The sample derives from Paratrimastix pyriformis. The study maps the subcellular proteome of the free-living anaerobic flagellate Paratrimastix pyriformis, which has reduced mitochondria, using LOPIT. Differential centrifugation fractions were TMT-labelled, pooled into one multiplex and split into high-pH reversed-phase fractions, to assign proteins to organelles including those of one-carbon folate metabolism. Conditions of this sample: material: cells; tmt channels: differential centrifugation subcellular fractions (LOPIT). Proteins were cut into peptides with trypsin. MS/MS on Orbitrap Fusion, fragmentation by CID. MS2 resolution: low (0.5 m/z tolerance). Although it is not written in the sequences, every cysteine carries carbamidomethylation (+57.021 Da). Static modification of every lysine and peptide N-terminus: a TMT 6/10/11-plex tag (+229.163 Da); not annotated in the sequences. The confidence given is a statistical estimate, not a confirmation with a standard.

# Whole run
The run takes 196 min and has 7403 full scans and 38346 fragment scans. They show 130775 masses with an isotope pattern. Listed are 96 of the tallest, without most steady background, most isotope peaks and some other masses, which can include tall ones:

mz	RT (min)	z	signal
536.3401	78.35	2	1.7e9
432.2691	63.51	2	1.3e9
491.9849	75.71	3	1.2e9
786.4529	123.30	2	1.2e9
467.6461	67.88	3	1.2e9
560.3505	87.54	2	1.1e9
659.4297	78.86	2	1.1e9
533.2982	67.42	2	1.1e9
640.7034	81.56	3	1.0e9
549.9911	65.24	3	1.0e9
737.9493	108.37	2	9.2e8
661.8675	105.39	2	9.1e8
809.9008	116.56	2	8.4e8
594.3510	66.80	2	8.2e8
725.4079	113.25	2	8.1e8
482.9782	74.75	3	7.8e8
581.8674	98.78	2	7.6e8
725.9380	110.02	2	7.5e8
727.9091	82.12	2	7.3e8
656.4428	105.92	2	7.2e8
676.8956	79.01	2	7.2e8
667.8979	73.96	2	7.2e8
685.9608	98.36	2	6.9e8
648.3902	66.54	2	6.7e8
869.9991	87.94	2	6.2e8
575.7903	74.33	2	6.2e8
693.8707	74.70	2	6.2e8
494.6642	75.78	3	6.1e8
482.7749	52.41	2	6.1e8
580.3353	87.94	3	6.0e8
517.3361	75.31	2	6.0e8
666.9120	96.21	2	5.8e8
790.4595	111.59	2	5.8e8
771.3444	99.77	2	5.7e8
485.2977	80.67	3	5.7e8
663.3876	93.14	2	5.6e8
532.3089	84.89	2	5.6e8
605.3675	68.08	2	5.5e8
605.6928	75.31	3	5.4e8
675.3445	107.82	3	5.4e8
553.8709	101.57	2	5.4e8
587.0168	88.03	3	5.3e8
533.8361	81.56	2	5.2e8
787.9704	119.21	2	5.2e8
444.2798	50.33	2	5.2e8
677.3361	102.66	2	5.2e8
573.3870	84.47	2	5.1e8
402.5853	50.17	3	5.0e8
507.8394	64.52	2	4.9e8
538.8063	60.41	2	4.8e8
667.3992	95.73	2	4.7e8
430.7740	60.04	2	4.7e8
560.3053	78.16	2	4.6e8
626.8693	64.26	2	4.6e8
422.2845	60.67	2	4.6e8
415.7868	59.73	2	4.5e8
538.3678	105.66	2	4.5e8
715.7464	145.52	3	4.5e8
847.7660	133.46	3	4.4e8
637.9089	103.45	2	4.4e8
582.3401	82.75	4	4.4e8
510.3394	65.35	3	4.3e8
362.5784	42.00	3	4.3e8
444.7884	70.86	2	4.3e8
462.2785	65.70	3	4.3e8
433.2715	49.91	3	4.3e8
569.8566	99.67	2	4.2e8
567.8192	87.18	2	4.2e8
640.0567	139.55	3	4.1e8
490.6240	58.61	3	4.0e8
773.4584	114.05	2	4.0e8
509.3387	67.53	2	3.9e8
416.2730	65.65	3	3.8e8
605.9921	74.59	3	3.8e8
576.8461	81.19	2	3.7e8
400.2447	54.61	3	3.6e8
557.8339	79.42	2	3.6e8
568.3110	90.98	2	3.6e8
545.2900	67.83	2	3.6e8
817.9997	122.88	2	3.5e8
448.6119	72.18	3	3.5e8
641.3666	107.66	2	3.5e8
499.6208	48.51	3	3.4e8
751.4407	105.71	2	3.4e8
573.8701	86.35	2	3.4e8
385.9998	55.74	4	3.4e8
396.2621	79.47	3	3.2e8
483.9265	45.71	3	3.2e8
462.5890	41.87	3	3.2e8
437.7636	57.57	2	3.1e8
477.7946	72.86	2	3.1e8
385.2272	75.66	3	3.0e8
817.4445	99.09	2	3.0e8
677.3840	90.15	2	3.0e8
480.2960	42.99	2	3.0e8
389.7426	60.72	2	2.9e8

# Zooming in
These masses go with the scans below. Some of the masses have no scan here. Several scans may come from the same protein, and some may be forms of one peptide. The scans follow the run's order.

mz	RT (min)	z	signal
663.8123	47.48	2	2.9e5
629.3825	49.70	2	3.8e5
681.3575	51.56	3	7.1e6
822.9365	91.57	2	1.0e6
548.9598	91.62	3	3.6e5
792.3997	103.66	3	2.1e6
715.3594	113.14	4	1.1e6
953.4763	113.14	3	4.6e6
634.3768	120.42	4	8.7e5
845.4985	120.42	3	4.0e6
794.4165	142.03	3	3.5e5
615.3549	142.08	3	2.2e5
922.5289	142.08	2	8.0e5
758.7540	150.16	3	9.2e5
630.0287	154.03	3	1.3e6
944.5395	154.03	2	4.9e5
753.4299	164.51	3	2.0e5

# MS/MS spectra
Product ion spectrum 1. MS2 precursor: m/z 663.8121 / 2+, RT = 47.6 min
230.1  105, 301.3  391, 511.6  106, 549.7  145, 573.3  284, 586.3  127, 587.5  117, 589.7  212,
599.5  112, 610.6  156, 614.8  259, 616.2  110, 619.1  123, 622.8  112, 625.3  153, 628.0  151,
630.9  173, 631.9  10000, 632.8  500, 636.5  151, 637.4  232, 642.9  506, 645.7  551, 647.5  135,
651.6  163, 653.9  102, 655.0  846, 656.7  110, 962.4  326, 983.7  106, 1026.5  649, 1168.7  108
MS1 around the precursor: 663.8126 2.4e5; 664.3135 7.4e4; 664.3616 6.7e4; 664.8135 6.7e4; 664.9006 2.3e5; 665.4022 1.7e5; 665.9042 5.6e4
Potential peptides: {"APLCSSM(+15.99)CR": "90%"}
From: Choline transporter-like protein (PAPYR_9666, A0ABQ8U7T5)
Peak labels: 1026.5 -> y8+ | 301.3 -> b1+ | 655.0 -> precursor-H2O++

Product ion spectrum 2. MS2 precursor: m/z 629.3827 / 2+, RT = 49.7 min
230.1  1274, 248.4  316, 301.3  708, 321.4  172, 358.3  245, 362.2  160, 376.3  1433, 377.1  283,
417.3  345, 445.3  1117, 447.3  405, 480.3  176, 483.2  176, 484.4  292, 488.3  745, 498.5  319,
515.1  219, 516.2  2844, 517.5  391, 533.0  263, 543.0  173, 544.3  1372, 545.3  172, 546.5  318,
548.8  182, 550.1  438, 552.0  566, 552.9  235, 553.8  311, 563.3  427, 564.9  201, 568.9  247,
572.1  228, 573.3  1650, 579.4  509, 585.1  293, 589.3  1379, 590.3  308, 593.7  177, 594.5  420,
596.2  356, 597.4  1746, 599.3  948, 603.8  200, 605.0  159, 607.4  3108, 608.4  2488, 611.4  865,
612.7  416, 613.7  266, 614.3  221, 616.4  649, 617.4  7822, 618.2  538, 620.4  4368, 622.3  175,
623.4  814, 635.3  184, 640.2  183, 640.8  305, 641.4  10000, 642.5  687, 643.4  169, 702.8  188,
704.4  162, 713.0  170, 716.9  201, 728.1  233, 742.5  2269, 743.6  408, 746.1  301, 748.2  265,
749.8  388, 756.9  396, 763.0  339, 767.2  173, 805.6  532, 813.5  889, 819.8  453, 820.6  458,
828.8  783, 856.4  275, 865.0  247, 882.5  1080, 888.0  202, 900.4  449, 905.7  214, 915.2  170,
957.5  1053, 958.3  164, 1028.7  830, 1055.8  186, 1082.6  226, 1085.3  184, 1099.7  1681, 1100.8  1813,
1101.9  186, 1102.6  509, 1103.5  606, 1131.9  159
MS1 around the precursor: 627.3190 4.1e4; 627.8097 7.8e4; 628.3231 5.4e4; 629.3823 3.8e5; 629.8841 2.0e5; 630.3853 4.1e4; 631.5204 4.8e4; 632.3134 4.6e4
Potential peptides: {"AGSATPPAK": "99%"}
From: GntP family permease (PAPYR_10016, A0ABQ8U6Y8)
Peak labels: 376.3 -> y1+ | 447.3 -> y2+ | 544.3 -> y3+ | 641.4 -> y4+ | 742.5 -> y5+ | 813.5 -> y6+ | 957.5 -> y8+ | 301.3 -> b1+ | 445.3 -> b3+ | 516.2 -> b4+ | 617.4 -> b5+ | 882.5 -> b8+ | 623.4 -> y4-H2O+ | 599.3 -> b5-H2O+ | 417.3 -> a3+ | 488.3 -> a4+ | 589.3 -> a5+ | 620.4 -> precursor-H2O++ | 545.3 -> y3+ M+1 | 642.5 -> y4+ M+1 | 743.6 -> y5+ M+1

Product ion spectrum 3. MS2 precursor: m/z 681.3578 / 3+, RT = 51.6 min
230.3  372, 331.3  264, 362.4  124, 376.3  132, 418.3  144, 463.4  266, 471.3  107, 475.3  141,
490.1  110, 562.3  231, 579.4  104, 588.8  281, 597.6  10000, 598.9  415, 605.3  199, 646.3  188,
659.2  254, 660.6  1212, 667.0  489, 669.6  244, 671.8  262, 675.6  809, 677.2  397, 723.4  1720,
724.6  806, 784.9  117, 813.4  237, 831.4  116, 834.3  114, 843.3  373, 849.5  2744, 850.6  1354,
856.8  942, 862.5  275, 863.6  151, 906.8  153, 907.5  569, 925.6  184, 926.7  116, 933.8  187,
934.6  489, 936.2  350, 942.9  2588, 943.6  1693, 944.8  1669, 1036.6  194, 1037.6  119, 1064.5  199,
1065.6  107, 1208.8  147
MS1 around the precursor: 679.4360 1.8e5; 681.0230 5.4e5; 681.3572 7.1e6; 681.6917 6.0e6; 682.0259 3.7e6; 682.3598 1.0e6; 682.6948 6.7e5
Potential peptides: {"TSGSDGDSQVRPYSK": "99%"}
From: Choline transporter-like protein (PAPYR_9666, A0ABQ8U7T5)
Peak labels: 463.4 -> y2+ | 723.4 -> y4+ | 597.6 -> y8++ | 813.4 -> y13++ | 856.8 -> y14++ | 331.3 -> b1+ | 562.3 -> b4+ | 677.2 -> b5+ | 849.5 -> b7+ | 1064.5 -> b9+ | 660.6 -> b11++ | 862.5 -> y5-NH3+ | 659.2 -> b5-H2O+ | 675.6 -> precursor-H2O+++ | 724.6 -> y4+ M+1 | 850.6 -> b7+ M+1 | 863.6 -> y5-NH3+ M+1 | 1065.6 -> b9+ M+1

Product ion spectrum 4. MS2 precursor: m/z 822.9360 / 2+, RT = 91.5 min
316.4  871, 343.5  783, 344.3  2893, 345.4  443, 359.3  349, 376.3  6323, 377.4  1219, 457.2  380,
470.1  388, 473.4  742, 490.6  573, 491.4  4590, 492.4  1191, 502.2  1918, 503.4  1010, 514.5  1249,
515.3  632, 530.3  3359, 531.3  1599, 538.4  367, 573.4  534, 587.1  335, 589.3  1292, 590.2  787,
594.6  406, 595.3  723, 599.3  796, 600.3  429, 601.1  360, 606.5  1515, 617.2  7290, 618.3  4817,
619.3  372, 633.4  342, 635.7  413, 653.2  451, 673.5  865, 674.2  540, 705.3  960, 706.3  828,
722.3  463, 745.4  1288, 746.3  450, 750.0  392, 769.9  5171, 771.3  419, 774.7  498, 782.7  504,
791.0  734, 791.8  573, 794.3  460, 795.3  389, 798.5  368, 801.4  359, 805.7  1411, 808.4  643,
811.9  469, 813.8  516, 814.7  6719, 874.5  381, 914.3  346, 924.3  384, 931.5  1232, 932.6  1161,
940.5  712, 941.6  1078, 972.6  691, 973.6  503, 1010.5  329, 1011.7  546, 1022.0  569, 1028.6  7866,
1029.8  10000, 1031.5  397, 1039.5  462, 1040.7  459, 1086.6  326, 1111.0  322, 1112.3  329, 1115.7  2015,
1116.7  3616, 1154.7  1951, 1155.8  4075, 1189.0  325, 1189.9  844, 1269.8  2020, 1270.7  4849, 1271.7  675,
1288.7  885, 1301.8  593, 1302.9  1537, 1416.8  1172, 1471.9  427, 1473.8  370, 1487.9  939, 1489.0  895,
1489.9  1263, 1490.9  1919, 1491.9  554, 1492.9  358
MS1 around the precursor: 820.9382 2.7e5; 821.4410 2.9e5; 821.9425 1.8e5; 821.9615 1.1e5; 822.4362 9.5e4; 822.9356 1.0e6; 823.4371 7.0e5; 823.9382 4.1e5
Potential peptides: {"NWSPPEVDDK": "99%"}
From: Leucine Rich Repeat family protein (PAPYR_9431, A0ABQ8UD39)
Peak labels: 376.3 -> y1+ | 491.4 -> y2+ | 606.5 -> y3+ | 705.3 -> y4+ | 931.5 -> y6+ | 1028.6 -> y7+ | 1115.7 -> y8+ | 1301.8 -> y9+ | 344.3 -> b1+ | 530.3 -> b2+ | 617.2 -> b3+ | 940.5 -> b6+ | 1039.5 -> b7+ | 1154.7 -> b8+ | 1269.8 -> b9+ | 359.3 -> y1-NH3+ | 473.4 -> y2-H2O+ | 1010.5 -> y7-H2O+ | 599.3 -> b3-H2O+ | 316.4 -> a1+ | 502.2 -> a2+ | 589.3 -> a3+ or y3-NH3+ | 377.4 -> y1+ M+1 | 492.4 -> y2+ M+1 | 531.3 -> b2+ M+1

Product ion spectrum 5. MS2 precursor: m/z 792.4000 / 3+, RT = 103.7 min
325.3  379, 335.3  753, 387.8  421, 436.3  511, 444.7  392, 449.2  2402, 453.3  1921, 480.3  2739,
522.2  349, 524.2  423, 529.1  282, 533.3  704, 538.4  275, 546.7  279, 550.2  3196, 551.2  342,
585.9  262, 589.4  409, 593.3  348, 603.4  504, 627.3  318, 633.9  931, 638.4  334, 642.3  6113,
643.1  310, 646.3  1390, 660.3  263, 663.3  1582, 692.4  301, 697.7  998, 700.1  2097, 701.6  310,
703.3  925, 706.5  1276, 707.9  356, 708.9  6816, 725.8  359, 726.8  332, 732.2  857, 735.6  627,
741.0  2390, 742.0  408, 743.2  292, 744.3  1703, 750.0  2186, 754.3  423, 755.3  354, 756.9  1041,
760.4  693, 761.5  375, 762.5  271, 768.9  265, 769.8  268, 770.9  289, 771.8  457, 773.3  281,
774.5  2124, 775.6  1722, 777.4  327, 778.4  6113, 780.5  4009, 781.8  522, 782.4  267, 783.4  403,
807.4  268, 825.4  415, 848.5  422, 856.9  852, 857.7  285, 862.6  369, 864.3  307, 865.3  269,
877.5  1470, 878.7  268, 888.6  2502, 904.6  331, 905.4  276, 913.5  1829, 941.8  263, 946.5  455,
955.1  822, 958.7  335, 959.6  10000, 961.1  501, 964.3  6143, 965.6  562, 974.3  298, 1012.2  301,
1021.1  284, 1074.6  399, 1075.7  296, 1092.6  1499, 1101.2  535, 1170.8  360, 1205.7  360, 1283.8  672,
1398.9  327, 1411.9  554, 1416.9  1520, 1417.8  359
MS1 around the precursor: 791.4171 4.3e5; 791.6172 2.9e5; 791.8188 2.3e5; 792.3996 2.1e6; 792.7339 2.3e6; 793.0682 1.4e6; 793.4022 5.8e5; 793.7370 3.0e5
Potential peptides: {"STDIGANAPNLQSVDLTNCR": "99%"}
From: Leucine Rich Repeat family protein (PAPYR_9431, A0ABQ8UD39)
Peak labels: 335.3 -> y2+ | 449.2 -> y3+ | 550.2 -> y4+ | 663.3 -> y5+ | 778.4 -> y6+ | 877.5 -> y7+ | 1092.6 -> y9+ | 1205.7 -> y10+ | 603.4 -> y10++ | 1416.9 -> y12+ | 708.9 -> y12++ | 744.3 -> y13++ | 703.3 -> b5+ | 774.5 -> b6+ | 888.6 -> b7+ | 959.6 -> b8+ | 480.3 -> b8++ | 1283.8 -> b11+ | 642.3 -> b11++ | 1411.9 -> b12+ | 706.5 -> b12++ | 750.0 -> b13++ | 946.5 -> y8-H2O+ | 700.1 -> y12-H2O++ | 697.7 -> b12-H2O++ | 741.0 -> b13-H2O++ | 955.1 -> b17-H2O++ | 646.3 -> b4+ or y5-NH3+ | 964.3 -> y8+ or b17++ | 551.2 -> y4+ M+1 | 1417.8 -> y12+ M+1

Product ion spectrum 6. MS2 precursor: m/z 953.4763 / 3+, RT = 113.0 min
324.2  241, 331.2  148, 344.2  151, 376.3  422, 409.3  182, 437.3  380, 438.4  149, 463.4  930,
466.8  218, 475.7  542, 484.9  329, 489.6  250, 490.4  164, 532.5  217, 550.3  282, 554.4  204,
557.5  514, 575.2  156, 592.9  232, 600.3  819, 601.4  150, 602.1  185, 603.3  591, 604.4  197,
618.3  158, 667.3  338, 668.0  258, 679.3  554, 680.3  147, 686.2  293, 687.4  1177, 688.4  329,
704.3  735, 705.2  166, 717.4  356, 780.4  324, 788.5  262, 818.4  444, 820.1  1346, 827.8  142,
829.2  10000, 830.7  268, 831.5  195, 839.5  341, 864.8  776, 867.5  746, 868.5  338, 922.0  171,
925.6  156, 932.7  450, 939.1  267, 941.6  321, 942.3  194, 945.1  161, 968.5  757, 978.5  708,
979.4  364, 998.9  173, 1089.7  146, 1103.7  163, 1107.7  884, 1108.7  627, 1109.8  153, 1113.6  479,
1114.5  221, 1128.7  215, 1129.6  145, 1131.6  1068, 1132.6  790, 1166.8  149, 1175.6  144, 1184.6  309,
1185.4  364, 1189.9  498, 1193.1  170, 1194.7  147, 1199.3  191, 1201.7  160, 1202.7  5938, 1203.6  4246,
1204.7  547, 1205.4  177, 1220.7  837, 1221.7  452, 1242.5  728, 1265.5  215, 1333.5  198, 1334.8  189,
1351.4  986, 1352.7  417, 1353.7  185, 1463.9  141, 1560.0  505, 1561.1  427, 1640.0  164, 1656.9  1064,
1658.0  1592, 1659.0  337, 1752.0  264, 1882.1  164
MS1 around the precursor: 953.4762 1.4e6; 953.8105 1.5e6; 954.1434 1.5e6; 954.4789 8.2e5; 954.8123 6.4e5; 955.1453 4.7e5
Potential peptides: {"TGSGATYTYAPPELLECMSHSK": "99%"}
From: Choline transporter-like protein (PAPYR_9666, A0ABQ8U7T5)
Peak labels: 376.3 -> y1+ | 463.4 -> y2+ | 600.3 -> y3+ | 687.4 -> y4+ | 818.4 -> y5+ | 978.5 -> y6+ | 1107.7 -> y7+ | 554.4 -> y7++ | 1220.7 -> y8+ | 1560.0 -> y11+ | 780.4 -> y11++ | 1656.9 -> y12+ | 829.2 -> y12++ | 864.8 -> y13++ | 1128.7 -> y17++ | 532.5 -> b4+ | 603.3 -> b5+ | 704.3 -> b6+ | 867.5 -> b7+ | 968.5 -> b8+ | 1131.6 -> b9+ | 1202.7 -> b10+ | 1752.0 -> b15+ | 1113.6 -> b9-H2O+ | 1184.6 -> b10-H2O+ | 839.5 -> a7+ | 820.1 -> b14++ or y12-H2O++ | 601.4 -> y3+ M+1 | 604.4 -> b5+ M+1 | 688.4 -> y4+ M+1 | 705.2 -> b6+ M+1 | 868.5 -> b7+ M+1 | 979.4 -> y6+ M+1 | 1108.7 -> y7+ M+1 | 1114.5 -> b9-H2O+ M+1 | 1132.6 -> b9+ M+1 | 1203.6 -> b10+ M+1 | 1221.7 -> y8+ M+1 | 1561.1 -> y11+ M+1

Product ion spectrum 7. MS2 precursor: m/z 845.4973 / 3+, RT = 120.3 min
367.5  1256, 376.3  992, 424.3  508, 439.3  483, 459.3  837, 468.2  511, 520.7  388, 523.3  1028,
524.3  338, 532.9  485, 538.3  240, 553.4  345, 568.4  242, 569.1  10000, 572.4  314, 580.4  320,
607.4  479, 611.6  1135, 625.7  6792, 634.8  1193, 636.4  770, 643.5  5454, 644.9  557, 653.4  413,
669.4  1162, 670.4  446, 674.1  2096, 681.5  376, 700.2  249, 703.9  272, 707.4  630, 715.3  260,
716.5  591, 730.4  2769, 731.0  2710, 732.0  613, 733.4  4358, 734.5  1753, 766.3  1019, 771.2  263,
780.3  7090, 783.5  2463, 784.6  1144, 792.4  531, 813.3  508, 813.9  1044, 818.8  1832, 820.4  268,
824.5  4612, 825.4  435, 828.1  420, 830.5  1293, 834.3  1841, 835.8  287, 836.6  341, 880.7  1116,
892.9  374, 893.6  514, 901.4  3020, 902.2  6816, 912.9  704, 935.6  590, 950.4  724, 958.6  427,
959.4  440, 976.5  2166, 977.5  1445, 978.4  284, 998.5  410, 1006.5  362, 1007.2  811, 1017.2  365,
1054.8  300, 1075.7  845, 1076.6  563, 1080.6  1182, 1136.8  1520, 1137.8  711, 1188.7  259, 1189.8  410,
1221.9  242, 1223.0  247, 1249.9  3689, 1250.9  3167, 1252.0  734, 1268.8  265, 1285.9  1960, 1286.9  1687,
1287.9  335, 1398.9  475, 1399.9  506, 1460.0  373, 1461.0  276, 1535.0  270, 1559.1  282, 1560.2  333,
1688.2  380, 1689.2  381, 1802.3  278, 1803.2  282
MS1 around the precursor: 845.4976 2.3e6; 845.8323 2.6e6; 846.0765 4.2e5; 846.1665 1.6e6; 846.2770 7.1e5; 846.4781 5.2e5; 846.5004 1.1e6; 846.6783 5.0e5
Potential peptides: {"VRPVPVSGDIPLVENPLM(+15.99)K": "99%"}
From: GntP family permease (PAPYR_10016, A0ABQ8U6Y8)
Peak labels: 376.3 -> y1+ | 523.3 -> y2+ | 733.4 -> y4+ | 367.5 -> y4++ | 976.5 -> y6+ | 1075.7 -> y7+ | 1188.7 -> y8+ | 1285.9 -> y9+ | 643.5 -> y9++ | 1398.9 -> y10+ | 700.2 -> y10++ | 681.5 -> b4+ | 1136.8 -> b9+ | 569.1 -> b9++ | 1249.9 -> b10+ | 625.7 -> b10++ | 674.1 -> b11++ | 1460.0 -> b12+ | 1559.1 -> b13+ | 780.3 -> b13++ | 1688.2 -> b14+ | 1802.3 -> b15+ | 901.4 -> b15++ | 950.4 -> b16++ | 1080.6 -> b18++ | 830.5 -> y5-NH3+ | 634.8 -> y9-H2O++ or y9-NH3++ | 730.4 -> b12++ or y18-H2O+++ | 524.3 -> y2+ M+1 | 734.5 -> y4+ M+1 | 1076.6 -> y7+ M+1 | 1137.8 -> b9+ M+1 | 1250.9 -> b10+ M+1 | 1286.9 -> y9+ M+1 | 1399.9 -> y10+ M+1 | 1461.0 -> b12+ M+1 | 1560.2 -> b13+ M+1 | 1689.2 -> b14+ M+1 | 1803.2 -> b15+ M+1

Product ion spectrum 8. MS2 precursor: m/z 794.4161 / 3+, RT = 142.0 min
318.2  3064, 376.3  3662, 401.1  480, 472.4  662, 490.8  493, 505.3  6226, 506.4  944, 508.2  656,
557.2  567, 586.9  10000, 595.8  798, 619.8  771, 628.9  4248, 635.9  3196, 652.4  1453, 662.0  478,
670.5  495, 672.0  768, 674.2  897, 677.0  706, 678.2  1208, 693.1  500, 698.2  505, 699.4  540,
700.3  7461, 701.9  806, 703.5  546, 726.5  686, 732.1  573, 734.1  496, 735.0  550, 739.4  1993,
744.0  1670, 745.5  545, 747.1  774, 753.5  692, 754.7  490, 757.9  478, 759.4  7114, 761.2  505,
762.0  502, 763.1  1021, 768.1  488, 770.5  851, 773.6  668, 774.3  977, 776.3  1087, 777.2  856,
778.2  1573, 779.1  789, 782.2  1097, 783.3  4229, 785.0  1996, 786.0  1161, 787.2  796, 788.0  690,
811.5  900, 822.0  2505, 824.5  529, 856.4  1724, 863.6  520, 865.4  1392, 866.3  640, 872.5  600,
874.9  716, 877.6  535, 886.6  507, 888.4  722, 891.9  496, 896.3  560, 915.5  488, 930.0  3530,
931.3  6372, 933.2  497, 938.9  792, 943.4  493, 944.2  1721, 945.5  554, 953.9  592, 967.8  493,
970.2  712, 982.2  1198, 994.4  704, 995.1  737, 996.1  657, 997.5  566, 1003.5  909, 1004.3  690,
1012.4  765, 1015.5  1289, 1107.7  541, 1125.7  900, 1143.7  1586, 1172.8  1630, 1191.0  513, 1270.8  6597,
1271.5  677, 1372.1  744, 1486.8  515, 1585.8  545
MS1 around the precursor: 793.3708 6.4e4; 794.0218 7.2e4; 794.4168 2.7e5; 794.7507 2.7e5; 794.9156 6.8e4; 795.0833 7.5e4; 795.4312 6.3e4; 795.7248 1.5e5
Potential peptides: {"ELDLPSMQIDDVGSFEK": "99%"}
From: Uncharacterized protein (PAPYR_6531, A0ABQ8UEZ3)
Peak labels: 376.3 -> y1+ | 505.3 -> y2+ | 652.4 -> y3+ | 739.4 -> y4+ | 472.4 -> b2+ | 700.3 -> b4+ | 1015.5 -> b7+ | 1143.7 -> b8+ | 628.9 -> b9++ | 1486.8 -> b11+ | 744.0 -> b11++ | 1585.8 -> b12+ | 822.0 -> b13++ | 865.4 -> b14++ | 938.9 -> b15++ | 930.0 -> b15-H2O++ | 856.4 -> b14-H2O++ or a6+ | 1125.7 -> y8+ or b8-H2O+ | 506.4 -> y2+ M+1

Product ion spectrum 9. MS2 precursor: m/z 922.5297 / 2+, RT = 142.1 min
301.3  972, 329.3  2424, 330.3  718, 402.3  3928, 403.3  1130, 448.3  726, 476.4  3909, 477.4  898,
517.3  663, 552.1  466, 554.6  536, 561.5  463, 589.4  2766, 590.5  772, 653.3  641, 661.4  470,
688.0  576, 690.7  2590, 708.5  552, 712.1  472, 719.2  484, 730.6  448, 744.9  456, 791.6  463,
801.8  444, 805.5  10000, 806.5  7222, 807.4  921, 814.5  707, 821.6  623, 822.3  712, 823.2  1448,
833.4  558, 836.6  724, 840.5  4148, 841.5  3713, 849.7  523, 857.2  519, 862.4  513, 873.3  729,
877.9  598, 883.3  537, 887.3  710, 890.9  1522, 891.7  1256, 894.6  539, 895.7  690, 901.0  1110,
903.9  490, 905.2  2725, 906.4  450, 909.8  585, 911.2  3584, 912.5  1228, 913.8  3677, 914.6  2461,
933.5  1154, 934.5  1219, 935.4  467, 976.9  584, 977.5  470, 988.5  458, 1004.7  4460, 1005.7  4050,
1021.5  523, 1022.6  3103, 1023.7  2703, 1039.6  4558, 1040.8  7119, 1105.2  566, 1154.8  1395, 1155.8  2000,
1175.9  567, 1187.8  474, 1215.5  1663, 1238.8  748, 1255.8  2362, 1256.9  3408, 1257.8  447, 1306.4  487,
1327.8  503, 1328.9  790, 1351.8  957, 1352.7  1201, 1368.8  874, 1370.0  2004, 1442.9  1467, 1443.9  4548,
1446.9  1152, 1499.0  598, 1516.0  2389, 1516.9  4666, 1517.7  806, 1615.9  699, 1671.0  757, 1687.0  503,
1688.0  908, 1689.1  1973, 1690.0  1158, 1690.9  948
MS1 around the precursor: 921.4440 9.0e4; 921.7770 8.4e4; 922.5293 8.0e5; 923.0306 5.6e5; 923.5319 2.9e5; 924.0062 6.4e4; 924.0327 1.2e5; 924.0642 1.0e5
Potential peptides: {"VFLTDQAPLLDNLR": "99%"}
From: RING-type domain-containing protein (PAPYR_758, A0ABQ8UW97)
Peak labels: 402.3 -> y3+ | 517.3 -> y4+ | 840.5 -> y7+ | 1039.6 -> y9+ | 1154.8 -> y10+ | 1255.8 -> y11+ | 1368.8 -> y12+ | 1516.0 -> y13+ | 329.3 -> b1+ | 476.4 -> b2+ | 589.4 -> b3+ | 690.7 -> b4+ | 805.5 -> b5+ | 933.5 -> b6+ | 1004.7 -> b7+ | 1327.8 -> b10+ | 1442.9 -> b11+ | 894.6 -> y8-NH3+ | 1021.5 -> y9-H2O+ | 1238.8 -> y11-NH3+ | 1351.8 -> y12-NH3+ | 301.3 -> a1+ | 448.3 -> a2+ | 561.5 -> a3+ | 913.8 -> precursor-H2O++ | 403.3 -> y3+ M+1 | 477.4 -> b2+ M+1 | 590.5 -> b3+ M+1

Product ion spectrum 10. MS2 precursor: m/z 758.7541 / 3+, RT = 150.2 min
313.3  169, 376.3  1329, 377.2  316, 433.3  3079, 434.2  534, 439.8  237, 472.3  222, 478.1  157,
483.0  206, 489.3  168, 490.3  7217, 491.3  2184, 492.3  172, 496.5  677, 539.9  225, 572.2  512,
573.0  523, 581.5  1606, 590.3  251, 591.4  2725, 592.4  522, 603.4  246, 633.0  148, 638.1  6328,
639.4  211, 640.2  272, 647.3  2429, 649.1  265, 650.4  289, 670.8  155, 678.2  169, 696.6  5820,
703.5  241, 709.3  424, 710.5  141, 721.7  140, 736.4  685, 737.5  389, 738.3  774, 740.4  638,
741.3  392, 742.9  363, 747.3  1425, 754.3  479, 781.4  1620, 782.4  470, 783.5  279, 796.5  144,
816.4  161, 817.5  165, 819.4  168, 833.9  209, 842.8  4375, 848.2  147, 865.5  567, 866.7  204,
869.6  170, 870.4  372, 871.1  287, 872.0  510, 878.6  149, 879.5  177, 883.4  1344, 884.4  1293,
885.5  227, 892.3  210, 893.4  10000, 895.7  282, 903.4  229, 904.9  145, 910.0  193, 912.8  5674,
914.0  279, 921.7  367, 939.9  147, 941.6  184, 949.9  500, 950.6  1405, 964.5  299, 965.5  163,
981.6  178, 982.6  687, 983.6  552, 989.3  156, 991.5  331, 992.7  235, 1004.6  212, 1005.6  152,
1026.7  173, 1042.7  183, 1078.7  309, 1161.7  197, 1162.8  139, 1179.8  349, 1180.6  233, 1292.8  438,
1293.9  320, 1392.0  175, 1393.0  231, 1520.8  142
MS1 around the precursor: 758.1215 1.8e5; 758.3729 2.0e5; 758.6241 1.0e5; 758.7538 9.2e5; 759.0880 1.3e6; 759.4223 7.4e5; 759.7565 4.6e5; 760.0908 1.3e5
Potential peptides: {"FTATMPLSTLVEYTGGK": "99%"}
From: Uncharacterized protein (PAPYR_6531, A0ABQ8UEZ3)
Peak labels: 376.3 -> y1+ | 433.3 -> y2+ | 490.3 -> y3+ | 591.4 -> y4+ | 883.4 -> y6+ | 982.6 -> y7+ | 747.3 -> y12++ | 650.4 -> b4+ | 781.4 -> b5+ | 991.5 -> b7+ | 1292.8 -> b10+ | 647.3 -> b10++ | 696.6 -> b11++ | 1520.8 -> b12+ | 842.8 -> b13++ | 893.4 -> b14++ | 472.3 -> y3-H2O+ | 736.4 -> y5-H2O+ | 865.5 -> y6-H2O+ | 964.5 -> y7-H2O+ | 581.5 -> b9-H2O++ | 638.1 -> b10-H2O++ | 912.8 -> b15-H2O++ | 434.2 -> y2+ M+1 | 491.3 -> y3+ M+1 | 592.4 -> y4+ M+1 | 782.4 -> b5+ M+1 | 866.7 -> y6-H2O+ M+1 | 965.5 -> y7-H2O+ M+1 | 1293.9 -> b10+ M+1

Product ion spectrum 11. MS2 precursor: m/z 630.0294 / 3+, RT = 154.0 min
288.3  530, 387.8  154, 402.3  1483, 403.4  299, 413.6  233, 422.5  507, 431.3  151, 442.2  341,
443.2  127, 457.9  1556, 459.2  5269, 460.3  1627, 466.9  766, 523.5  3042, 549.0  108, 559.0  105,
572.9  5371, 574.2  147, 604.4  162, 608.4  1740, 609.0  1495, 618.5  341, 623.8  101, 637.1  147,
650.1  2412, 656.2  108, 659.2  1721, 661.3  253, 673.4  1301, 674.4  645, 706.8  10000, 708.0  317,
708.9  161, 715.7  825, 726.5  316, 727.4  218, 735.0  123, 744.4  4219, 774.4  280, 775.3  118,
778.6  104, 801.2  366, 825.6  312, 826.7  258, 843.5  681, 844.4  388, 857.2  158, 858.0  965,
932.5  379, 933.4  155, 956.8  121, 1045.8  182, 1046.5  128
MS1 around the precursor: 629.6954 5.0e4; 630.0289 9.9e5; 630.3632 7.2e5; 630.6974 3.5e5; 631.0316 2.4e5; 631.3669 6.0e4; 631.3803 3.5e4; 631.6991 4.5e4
Potential peptides: {"ATDSGISALVATLGNLR": "99%"}
From: Leucine Rich Repeat family protein (PAPYR_9431, A0ABQ8UD39)
Peak labels: 288.3 -> y2+ | 459.2 -> y4+ | 673.4 -> y6+ | 744.4 -> y7+ | 422.5 -> y8++ | 661.3 -> b5+ | 774.4 -> b6+ | 932.5 -> b8+ | 466.9 -> b8++ | 523.5 -> b9++ | 572.9 -> b10++ | 608.4 -> b11++ | 659.2 -> b12++ | 715.7 -> b13++ | 801.2 -> b15++ | 858.0 -> b16++ | 442.2 -> y4-NH3+ | 726.5 -> y7-H2O+ | 457.9 -> b8-H2O++ | 650.1 -> b12-H2O++ | 706.8 -> b13-H2O++ | 402.3 -> y3+ or b2+ | 443.2 -> y4-NH3+ M+1 | 460.3 -> y4+ M+1 | 674.4 -> y6+ M+1 | 775.3 -> b6+ M+1 | 933.4 -> b8+ M+1

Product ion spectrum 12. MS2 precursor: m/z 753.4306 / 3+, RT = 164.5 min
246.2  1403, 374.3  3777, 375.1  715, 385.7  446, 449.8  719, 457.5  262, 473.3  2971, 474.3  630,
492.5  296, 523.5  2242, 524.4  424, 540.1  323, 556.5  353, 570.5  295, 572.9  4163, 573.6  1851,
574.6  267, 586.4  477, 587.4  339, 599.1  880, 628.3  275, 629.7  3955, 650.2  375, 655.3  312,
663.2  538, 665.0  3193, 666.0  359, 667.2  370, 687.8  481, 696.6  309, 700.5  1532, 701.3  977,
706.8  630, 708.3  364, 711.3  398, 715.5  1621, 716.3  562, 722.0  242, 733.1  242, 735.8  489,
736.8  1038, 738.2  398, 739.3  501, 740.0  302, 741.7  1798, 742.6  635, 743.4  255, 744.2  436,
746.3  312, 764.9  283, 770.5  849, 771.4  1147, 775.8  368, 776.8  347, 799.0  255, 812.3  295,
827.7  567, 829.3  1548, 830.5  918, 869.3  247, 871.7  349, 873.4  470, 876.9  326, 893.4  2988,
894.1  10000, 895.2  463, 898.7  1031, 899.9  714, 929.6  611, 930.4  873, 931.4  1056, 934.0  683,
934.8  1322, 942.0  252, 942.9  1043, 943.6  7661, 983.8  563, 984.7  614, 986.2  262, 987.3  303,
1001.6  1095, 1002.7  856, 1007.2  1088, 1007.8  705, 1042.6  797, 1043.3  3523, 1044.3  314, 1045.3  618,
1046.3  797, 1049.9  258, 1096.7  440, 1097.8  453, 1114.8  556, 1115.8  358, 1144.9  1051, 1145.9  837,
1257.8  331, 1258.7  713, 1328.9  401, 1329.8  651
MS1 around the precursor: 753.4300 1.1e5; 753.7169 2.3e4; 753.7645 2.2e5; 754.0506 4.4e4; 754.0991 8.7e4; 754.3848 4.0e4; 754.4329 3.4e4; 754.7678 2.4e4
Potential peptides: {"VGAVVDGAFVLATENLVQAR": "99%"}
From: B box-type domain-containing protein (PAPYR_3762, A0ABQ8ULH0)
Peak labels: 246.2 -> y2+ | 374.3 -> y3+ | 473.3 -> y4+ | 586.4 -> y5+ | 700.5 -> y6+ | 930.4 -> y8+ | 1001.6 -> y9+ | 1114.8 -> y10+ | 556.5 -> b4+ | 770.5 -> b6+ | 898.7 -> b8+ | 523.5 -> b9++ | 572.9 -> b10++ | 1257.8 -> b11+ | 629.7 -> b11++ | 1328.9 -> b12+ | 665.0 -> b12++ | 715.5 -> b13++ | 1007.2 -> b18++ | 1042.6 -> b19++ | 375.1 -> y3+ M+1 | 474.3 -> y4+ M+1 | 1002.7 -> y9+ M+1 | 1115.8 -> y10+ M+1

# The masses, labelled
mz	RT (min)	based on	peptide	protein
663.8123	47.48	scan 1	APLCSSM(+15.99)CR	Choline transporter-like protein (A0ABQ8U7T5)
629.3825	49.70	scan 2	AGSATPPAK	GntP family permease (A0ABQ8U6Y8)
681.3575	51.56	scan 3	TSGSDGDSQVRPYSK	Choline transporter-like protein (A0ABQ8U7T5)
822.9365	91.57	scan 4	NWSPPEVDDK	Leucine Rich Repeat family protein (A0ABQ8UD39)
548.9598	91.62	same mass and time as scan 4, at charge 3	NWSPPEVDDK	Leucine Rich Repeat family protein (A0ABQ8UD39)
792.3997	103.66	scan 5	STDIGANAPNLQSVDLTNCR	Leucine Rich Repeat family protein (A0ABQ8UD39)
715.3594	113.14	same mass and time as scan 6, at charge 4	TGSGATYTYAPPELLECMSHSK	Choline transporter-like protein (A0ABQ8U7T5)
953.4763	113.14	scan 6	TGSGATYTYAPPELLECMSHSK	Choline transporter-like protein (A0ABQ8U7T5)
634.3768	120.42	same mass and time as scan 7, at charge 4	VRPVPVSGDIPLVENPLM(+15.99)K	GntP family permease (A0ABQ8U6Y8)
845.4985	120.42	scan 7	VRPVPVSGDIPLVENPLM(+15.99)K	GntP family permease (A0ABQ8U6Y8)
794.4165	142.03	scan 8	ELDLPSMQIDDVGSFEK	Uncharacterized protein (A0ABQ8UEZ3)
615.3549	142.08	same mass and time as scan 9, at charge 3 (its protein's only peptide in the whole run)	VFLTDQAPLLDNLR	RING-type domain-containing protein (A0ABQ8UW97) (rests on one peptide)
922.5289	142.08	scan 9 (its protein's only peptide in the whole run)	VFLTDQAPLLDNLR	RING-type domain-containing protein (A0ABQ8UW97) (rests on one peptide)
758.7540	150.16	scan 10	FTATMPLSTLVEYTGGK	Uncharacterized protein (A0ABQ8UEZ3)
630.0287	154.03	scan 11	ATDSGISALVATLGNLR	Leucine Rich Repeat family protein (A0ABQ8UD39)
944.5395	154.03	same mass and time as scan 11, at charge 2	ATDSGISALVATLGNLR	Leucine Rich Repeat family protein (A0ABQ8UD39)
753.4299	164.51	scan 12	VGAVVDGAFVLATENLVQAR	B box-type domain-containing protein (A0ABQ8ULH0)

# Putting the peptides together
- Scans 1, 3 and 6: 3 peptides of Choline transporter-like protein (PAPYR_9666, A0ABQ8U7T5). These scans cover residues 425-433, 617-638 and 647-661 of its 676 residues.
- Scans 2 and 7: 2 peptides of GntP family permease (PAPYR_10016, A0ABQ8U6Y8). These scans cover residues 215-233 and 258-266 of its 515 residues.
- Scans 4, 5 and 11: 3 peptides of Leucine Rich Repeat family protein (PAPYR_9431, A0ABQ8UD39). These scans cover residues 31-40, 295-314 and 391-407 of its 545 residues.
- Scans 8 and 10: 2 peptides of Uncharacterized protein (PAPYR_6531, A0ABQ8UEZ3). These scans cover residues 12-28 and 879-895 of its 968 residues.